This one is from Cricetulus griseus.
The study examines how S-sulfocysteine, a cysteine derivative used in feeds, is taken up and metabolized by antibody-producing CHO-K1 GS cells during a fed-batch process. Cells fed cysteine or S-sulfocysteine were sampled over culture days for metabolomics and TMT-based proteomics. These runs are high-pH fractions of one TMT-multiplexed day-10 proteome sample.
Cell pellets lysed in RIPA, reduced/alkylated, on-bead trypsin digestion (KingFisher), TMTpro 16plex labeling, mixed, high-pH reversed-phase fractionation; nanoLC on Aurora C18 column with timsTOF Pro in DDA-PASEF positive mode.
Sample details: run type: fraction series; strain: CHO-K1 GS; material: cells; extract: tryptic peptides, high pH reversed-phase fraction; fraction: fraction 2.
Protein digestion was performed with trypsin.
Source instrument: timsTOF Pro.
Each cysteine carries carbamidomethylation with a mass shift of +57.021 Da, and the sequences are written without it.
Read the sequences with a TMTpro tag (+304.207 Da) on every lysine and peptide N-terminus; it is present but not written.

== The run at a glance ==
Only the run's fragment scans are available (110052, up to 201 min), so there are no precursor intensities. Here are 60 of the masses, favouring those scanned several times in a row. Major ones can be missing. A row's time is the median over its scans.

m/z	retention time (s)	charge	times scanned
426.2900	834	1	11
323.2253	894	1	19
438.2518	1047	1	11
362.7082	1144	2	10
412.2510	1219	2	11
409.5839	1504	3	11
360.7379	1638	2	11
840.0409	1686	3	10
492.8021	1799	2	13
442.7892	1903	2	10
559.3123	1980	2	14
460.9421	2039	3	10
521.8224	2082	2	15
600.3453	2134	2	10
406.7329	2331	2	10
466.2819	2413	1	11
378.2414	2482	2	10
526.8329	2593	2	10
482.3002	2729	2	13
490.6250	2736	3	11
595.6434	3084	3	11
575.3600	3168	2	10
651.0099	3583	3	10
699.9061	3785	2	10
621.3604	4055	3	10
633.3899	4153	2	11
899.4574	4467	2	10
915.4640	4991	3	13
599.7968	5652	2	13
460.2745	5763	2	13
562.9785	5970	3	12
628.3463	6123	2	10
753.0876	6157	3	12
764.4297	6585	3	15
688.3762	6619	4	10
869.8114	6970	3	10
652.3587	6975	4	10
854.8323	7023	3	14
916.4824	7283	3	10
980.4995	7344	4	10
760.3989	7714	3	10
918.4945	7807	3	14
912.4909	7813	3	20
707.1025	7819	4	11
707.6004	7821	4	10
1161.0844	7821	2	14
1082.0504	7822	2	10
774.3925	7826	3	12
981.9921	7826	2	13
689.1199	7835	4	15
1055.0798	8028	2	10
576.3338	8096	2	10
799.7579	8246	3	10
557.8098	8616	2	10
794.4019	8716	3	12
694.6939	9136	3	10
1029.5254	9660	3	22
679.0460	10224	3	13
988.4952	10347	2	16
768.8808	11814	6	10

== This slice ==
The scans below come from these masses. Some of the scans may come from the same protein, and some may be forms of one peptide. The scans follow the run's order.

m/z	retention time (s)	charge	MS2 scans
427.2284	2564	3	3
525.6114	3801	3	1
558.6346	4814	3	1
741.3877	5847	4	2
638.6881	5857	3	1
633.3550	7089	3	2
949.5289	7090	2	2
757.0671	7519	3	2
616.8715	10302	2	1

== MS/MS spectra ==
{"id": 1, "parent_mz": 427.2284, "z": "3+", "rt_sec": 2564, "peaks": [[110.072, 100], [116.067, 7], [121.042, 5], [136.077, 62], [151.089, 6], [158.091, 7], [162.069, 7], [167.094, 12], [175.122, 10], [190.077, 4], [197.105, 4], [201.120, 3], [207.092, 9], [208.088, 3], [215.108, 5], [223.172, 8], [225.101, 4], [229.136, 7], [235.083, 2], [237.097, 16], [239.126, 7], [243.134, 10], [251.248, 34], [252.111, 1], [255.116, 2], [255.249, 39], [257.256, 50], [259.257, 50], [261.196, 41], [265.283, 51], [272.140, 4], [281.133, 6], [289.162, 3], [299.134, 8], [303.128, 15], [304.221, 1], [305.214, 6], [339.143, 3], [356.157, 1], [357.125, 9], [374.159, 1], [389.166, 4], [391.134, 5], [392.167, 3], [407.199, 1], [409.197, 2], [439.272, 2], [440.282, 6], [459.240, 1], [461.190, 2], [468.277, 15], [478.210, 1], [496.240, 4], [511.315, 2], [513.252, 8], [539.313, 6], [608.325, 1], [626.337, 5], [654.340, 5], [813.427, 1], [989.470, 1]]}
Ions assigned:
| m/z | ion |
|---|---|
| 289.162 | y2 |
| 513.252 | y4 |
| 626.337 | y5 |
| 468.277 | b1 |
| 539.313 | b2 |
| 654.340 | b3 |
| 158.091 | y1-NH3 |
| 409.197 | y3-NH3 |
| 608.325 | y5-H2O |
| 440.282 | a1 |
| 511.315 | a2 |
| 339.143 | internal-SHN |
| 110.072 | imm. H |
| 136.077 | imm. Y |
| 305.214 | intact tag |
Interpretation: YADLSHNR
P(correct): 99%
Source protein: Arginine--tRNA ligase, cytoplasmic (RARS1, P37880)

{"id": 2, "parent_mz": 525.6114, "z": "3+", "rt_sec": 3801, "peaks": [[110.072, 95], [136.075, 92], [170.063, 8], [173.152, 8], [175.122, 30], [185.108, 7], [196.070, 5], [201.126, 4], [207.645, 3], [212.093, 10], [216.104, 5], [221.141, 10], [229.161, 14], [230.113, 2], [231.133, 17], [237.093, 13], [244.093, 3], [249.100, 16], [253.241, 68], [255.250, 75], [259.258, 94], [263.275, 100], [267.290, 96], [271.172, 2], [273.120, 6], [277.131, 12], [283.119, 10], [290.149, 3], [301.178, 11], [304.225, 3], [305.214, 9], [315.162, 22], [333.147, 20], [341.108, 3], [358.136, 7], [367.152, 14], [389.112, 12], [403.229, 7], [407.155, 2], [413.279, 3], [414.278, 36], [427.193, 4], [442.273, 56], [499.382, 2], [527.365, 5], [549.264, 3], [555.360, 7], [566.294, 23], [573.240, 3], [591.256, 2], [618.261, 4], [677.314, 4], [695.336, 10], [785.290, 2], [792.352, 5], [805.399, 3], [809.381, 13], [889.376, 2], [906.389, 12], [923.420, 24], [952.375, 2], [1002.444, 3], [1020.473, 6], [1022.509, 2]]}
Ions assigned:
| m/z | ion |
|---|---|
| 175.122 | y1 |
| 290.149 | y2 |
| 403.229 | y3 |
| 566.294 | y4 |
| 695.336 | y5 |
| 809.381 | y6 |
| 923.420 | y7 |
| 1020.473 | y8 |
| 442.273 | b1 |
| 555.360 | b2 |
| 273.120 | y2-NH3 |
| 549.264 | y4-NH3 |
| 792.352 | y6-NH3 |
| 906.389 | y7-NH3 |
| 414.278 | a1 |
| 527.365 | a2 |
| 358.136 | internal-NNE |
| 407.155 | internal-NEY |
| 110.072 | imm. H |
| 136.075 | imm. Y |
| 305.214 | intact tag |
Interpretation: HLPNNEYIDR
P(correct): 99%
Source protein: Arginine--tRNA ligase, cytoplasmic (RARS1, P37880)

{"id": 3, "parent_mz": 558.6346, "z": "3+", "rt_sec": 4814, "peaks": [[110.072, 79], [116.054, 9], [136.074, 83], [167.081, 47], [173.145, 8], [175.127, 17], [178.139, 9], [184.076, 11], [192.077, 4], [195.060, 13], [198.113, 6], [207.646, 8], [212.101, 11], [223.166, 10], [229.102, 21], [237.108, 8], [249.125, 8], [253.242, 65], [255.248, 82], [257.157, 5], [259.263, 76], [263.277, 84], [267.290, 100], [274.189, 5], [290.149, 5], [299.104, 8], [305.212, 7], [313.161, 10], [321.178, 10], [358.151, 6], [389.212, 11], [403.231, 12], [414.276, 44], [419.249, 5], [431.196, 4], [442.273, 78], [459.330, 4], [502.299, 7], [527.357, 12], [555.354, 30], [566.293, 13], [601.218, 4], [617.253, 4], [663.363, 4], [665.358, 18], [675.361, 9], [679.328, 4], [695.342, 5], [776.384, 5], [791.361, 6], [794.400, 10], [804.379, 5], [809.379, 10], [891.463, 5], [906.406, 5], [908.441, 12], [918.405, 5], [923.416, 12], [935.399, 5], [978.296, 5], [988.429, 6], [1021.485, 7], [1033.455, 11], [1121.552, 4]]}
Relative to scan 2, this peptide measures about 99.07 Da heavier. Shared peaks include that scan's b1 and b2. Shifted by that mass: scan 2's y1 to 274.189 (y2 here), y2 to 389.212 (y3 here), y3 to 502.299 (y4 here), y4 to 665.358 (y5 here), y5 to 794.400 (y6 here).
Ions assigned:
| m/z | ion |
|---|---|
| 274.189 | y2 |
| 389.212 | y3 |
| 502.299 | y4 |
| 665.358 | y5 |
| 794.400 | y6 |
| 908.441 | y7 |
| 442.273 | b1 |
| 555.354 | b2 |
| 257.157 | y2-NH3 |
| 776.384 | y6-H2O |
| 414.276 | a1 |
| 527.357 | a2 |
| 110.072 | imm. H |
| 136.074 | imm. Y |
| 305.212 | intact tag |
Interpretation: HLPNNEYIDRV
P(correct): 99%
Source protein: Arginine--tRNA ligase, cytoplasmic (RARS1, P37880)

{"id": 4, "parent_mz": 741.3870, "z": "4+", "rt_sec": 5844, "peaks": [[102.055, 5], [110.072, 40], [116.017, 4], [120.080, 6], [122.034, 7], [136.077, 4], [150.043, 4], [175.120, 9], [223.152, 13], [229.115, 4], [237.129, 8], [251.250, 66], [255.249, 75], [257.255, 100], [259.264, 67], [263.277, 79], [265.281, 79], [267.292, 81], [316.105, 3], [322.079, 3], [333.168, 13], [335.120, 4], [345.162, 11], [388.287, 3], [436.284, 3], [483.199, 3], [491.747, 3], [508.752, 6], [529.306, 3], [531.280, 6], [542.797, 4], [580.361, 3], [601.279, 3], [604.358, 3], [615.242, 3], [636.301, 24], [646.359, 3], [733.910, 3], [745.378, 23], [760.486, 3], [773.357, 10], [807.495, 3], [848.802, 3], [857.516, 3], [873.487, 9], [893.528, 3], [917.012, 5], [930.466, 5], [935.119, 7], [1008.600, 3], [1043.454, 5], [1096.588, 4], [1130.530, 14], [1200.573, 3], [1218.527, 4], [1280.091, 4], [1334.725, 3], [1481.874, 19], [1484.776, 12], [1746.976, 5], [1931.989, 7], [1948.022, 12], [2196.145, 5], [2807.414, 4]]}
Ions assigned:
| m/z | ion |
|---|---|
| 807.495 | y4 |
| 873.487 | y12++ |
| 917.012 | y13++ |
| 1948.022 | y14 |
| 636.301 | b3 |
| 773.357 | b4 |
| 1130.530 | b7 |
| 102.055 | imm. E |
| 110.072 | imm. H |
Interpretation: NCGHLEDSPSLDQLREENLK
P(correct): 90%
Source protein: Arginine--tRNA ligase, cytoplasmic (RARS1, P37880)

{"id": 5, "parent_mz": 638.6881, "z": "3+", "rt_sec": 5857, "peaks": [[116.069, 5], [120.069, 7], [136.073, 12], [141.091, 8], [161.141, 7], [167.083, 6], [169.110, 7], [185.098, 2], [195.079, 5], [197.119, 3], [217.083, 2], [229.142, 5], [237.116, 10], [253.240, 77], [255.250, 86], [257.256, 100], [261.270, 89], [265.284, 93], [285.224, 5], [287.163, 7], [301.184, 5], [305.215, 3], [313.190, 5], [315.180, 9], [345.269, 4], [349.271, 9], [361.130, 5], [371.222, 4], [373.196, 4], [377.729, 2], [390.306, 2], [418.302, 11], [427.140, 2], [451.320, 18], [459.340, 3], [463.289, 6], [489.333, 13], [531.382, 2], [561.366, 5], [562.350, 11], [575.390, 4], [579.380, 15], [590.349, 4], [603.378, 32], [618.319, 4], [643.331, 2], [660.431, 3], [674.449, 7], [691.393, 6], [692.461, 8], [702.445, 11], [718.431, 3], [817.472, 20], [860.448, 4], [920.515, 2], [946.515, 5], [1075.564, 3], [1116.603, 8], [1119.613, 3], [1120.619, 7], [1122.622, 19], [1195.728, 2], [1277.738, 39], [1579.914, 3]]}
Ions assigned:
| m/z | ion |
|---|---|
| 451.320 | y1 |
| 579.380 | y2 |
| 692.461 | y3 |
| 418.302 | b1 |
| 489.333 | b2 |
| 603.378 | b3 |
| 702.445 | b4 |
| 817.472 | b5 |
| 946.515 | b6 |
| 1075.564 | b7 |
| 561.366 | y2-H2O |
| 562.350 | y2-NH3 |
| 674.449 | y3-H2O |
| 390.306 | a1 |
| 305.215 | intact tag |
Interpretation: LANVDEEM(ox)LQK
P(correct): 99%
Source protein: Arginine--tRNA ligase, cytoplasmic (RARS1, P37880)

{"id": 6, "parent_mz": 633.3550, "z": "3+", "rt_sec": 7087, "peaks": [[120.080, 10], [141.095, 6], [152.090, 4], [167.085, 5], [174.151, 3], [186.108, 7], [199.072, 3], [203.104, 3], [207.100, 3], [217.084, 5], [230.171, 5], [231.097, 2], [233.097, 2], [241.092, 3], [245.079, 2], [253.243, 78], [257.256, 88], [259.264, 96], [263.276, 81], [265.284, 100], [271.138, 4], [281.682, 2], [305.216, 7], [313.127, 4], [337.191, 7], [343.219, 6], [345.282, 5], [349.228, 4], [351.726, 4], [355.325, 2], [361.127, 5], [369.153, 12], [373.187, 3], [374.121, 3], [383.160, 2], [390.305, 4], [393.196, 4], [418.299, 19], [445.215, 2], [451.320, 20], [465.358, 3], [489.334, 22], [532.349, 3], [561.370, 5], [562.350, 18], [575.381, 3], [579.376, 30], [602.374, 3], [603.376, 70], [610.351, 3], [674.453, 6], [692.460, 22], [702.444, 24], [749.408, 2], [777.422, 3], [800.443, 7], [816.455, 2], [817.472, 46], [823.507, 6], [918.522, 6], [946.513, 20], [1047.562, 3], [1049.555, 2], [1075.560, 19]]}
Relative to scan 5, this peptide measures about 16.00 Da lighter. Recurring here: scan 5's b3, b4, b5, b6, b7, y1, y2 and y3.
Ions assigned:
| m/z | ion |
|---|---|
| 451.320 | y1 |
| 579.376 | y2 |
| 692.460 | y3 |
| 823.507 | y4 |
| 418.299 | b1 |
| 489.334 | b2 |
| 603.376 | b3 |
| 702.444 | b4 |
| 817.472 | b5 |
| 946.513 | b6 |
| 1075.560 | b7 |
| 561.370 | y2-H2O |
| 562.350 | y2-NH3 |
| 281.682 | y2-NH3++ |
| 674.453 | y3-H2O |
| 800.443 | b5-NH3 |
| 390.305 | a1 |
| 575.381 | a3 |
| 918.522 | a6 |
| 1047.562 | a7 |
| 373.187 | internal-MLQ |
| 374.121 | internal-DEE |
| 305.216 | intact tag |
Interpretation: LANVDEEMLQK
P(correct): 99%
Source protein: Arginine--tRNA ligase, cytoplasmic (RARS1, P37880)

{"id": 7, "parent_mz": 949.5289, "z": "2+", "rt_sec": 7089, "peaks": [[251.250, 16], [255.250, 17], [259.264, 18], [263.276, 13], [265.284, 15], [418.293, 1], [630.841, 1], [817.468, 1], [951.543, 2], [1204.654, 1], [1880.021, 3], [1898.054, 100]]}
Ions assigned:
| m/z | ion |
|---|---|
| 418.293 | b1 |
| 817.468 | b5 |
| 1898.054 | parent |
Interpretation: LANVDEEMLQK
P(correct): 60%
Source protein: Arginine--tRNA ligase, cytoplasmic (RARS1, P37880), if the peptide is right

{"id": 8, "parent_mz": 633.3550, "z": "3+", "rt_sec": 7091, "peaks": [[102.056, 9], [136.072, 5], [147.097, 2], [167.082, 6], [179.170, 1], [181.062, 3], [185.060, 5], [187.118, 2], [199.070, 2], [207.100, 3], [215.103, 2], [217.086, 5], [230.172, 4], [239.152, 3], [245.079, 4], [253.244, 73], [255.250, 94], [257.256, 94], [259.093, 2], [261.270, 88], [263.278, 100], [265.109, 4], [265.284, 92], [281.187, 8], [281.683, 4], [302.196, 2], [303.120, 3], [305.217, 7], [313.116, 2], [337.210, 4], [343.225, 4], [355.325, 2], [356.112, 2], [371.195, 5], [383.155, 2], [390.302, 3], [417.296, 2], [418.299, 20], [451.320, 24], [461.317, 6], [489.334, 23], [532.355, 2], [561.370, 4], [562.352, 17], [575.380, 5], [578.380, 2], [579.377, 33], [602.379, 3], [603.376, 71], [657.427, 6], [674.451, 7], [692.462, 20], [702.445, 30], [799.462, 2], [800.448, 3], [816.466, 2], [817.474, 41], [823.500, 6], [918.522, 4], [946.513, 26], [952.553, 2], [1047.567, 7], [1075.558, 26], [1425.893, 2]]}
Same precursor as scan 6 and at about the same time. The peaks in common include that scan's b4, b5, b6, b7, y1, y2, y3 and y4.
Ions assigned:
| m/z | ion |
|---|---|
| 451.320 | y1 |
| 579.377 | y2 |
| 692.462 | y3 |
| 823.500 | y4 |
| 952.553 | y5 |
| 418.299 | b1 |
| 489.334 | b2 |
| 603.376 | b3 |
| 702.445 | b4 |
| 817.474 | b5 |
| 946.513 | b6 |
| 1075.558 | b7 |
| 561.370 | y2-H2O |
| 562.352 | y2-NH3 |
| 281.683 | y2-NH3++ |
| 674.451 | y3-H2O |
| 799.462 | b5-H2O |
| 800.448 | b5-NH3 |
| 390.302 | a1 |
| 575.380 | a3 |
| 918.522 | a6 |
| 1047.567 | a7 |
| 102.056 | imm. E |
Interpretation: LANVDEEMLQK
P(correct): 99%
Source protein: Arginine--tRNA ligase, cytoplasmic (RARS1, P37880)

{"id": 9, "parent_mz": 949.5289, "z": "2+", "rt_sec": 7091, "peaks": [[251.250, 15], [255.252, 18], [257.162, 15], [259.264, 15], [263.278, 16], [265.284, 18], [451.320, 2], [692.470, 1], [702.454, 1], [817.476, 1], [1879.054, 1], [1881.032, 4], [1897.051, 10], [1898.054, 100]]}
The same neutral mass as scan 6, in a different charge state and at about the same time. The peaks in common include scan 6's b4, b5, y1 and y3.
Ions assigned:
| m/z | ion |
|---|---|
| 451.320 | y1 |
| 692.470 | y3 |
| 702.454 | b4 |
| 817.476 | b5 |
| 1898.054 | parent |
Interpretation: LANVDEEMLQK
P(correct): 90%
Source protein: Arginine--tRNA ligase, cytoplasmic (RARS1, P37880)

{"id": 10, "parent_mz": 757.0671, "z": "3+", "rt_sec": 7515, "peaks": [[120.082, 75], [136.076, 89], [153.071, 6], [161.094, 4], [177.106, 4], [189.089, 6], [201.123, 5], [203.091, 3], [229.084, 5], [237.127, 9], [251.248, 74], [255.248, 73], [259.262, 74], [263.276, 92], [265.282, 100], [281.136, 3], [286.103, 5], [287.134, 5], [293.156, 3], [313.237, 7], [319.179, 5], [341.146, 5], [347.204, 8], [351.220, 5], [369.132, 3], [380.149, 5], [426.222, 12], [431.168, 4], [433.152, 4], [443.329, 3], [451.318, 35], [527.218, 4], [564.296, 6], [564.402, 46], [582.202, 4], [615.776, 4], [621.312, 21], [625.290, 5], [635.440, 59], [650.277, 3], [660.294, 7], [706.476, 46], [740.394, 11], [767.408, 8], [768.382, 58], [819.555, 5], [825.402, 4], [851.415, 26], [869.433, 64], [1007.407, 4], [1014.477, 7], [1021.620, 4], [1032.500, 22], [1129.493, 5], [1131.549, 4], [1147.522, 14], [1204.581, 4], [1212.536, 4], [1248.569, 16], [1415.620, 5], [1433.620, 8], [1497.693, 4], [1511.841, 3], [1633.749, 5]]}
Ions assigned:
| m/z | ion |
|---|---|
| 451.318 | y1 |
| 564.402 | y2 |
| 635.440 | y3 |
| 706.476 | y4 |
| 819.555 | y5 |
| 1021.620 | y7 |
| 564.296 | b3 |
| 621.312 | b4 |
| 768.382 | b5 |
| 869.433 | b6 |
| 1032.500 | b7 |
| 1147.522 | b8 |
| 1248.569 | b9 |
| 851.415 | b6-H2O |
| 1014.477 | b7-H2O |
| 120.082 | imm. F |
| 136.076 | imm. Y |
Interpretation: SDGGFTYDTSDLAAIK
P(correct): 99%
Source protein: Arginine--tRNA ligase, cytoplasmic (RARS1, P37880)

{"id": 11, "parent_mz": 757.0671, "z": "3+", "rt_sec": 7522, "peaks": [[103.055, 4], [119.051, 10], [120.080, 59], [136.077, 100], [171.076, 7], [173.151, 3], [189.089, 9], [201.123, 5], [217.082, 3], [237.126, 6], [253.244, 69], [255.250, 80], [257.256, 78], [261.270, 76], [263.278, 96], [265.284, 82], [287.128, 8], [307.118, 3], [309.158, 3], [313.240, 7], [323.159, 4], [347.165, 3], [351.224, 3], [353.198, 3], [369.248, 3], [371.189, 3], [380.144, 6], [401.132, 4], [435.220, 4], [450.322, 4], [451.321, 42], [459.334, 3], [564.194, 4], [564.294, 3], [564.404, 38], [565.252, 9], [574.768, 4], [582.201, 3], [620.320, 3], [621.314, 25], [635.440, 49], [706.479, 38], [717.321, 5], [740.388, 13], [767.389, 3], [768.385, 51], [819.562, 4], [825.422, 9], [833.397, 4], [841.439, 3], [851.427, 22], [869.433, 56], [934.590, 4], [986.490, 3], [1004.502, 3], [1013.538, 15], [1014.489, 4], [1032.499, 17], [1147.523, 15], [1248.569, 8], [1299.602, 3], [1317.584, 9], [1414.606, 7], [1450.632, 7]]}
Same precursor as scan 10 and at about the same time. Recurring here: scan 10's b7, b8, b9, y1, y2, y3, y4 and y5.
Ions assigned:
| m/z | ion |
|---|---|
| 451.321 | y1 |
| 564.404 | y2 |
| 635.440 | y3 |
| 706.479 | y4 |
| 819.562 | y5 |
| 934.590 | y6 |
| 564.294 | b3 |
| 621.314 | b4 |
| 768.385 | b5 |
| 869.433 | b6 |
| 1032.499 | b7 |
| 1147.523 | b8 |
| 1248.569 | b9 |
| 1450.632 | b11 |
| 851.427 | b6-H2O |
| 1014.489 | b7-H2O |
| 1317.584 | b10-H2O |
| 740.388 | a5 |
| 841.439 | a6 |
| 1004.502 | a7 |
| 171.076 | internal-TS-H2O |
| 189.089 | internal-TS |
| 217.082 | internal-DT |
| 369.248 | internal-LAAI |
| 380.144 | internal-TYD |
| 120.080 | imm. F |
| 136.077 | imm. Y |
Interpretation: SDGGFTYDTSDLAAIK
P(correct): 99%
Source protein: Arginine--tRNA ligase, cytoplasmic (RARS1, P37880)

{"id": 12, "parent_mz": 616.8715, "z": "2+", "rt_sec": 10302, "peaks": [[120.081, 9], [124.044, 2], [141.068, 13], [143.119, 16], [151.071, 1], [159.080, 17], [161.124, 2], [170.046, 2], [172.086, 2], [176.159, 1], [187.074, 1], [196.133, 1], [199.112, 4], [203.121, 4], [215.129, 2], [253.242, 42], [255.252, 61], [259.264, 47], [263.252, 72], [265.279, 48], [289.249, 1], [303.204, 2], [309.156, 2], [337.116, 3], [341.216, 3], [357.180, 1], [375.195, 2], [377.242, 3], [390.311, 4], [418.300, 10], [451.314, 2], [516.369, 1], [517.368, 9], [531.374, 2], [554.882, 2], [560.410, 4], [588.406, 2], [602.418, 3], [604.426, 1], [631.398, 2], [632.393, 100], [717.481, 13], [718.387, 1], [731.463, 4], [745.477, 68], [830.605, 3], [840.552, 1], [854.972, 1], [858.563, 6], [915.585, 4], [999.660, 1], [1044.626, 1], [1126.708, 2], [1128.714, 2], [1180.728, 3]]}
Ions assigned:
| m/z | ion |
|---|---|
| 418.300 | b1 |
| 517.368 | b2 |
| 632.393 | b3 |
| 745.477 | b4 |
| 858.563 | b5 |
| 915.585 | b6 |
| 1044.626 | b7 |
| 357.180 | y4-H2O |
| 840.552 | b5-H2O |
| 717.481 | a4 |
Interpretation: LVDLLGEGL
P(correct): 99%
Source protein: Arginine--tRNA ligase, cytoplasmic (RARS1, P37880)

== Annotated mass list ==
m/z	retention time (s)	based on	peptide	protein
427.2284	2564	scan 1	YADLSHNR	RARS1
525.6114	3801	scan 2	HLPNNEYIDR	RARS1
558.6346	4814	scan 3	HLPNNEYIDRV	RARS1
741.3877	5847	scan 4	NCGHLEDSPSLDQLREENLK	RARS1
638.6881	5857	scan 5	LANVDEEM(ox)LQK	RARS1
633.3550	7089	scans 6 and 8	LANVDEEMLQK	RARS1
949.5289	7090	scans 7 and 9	LANVDEEMLQK	RARS1
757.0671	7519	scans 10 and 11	SDGGFTYDTSDLAAIK	RARS1
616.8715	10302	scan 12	LVDLLGEGL	RARS1

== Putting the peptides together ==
- Scans 1, 2, 3, 4, 5, 6, 8, 9, 10, 11 and 12: 7 peptides of Arginine--tRNA ligase, cytoplasmic (RARS1, P37880). These scans cover residues 31-50, 145-155, 379-394, 463-471, 506-513 and 548-558 of its 661 residues. Scan 7 may belong here too.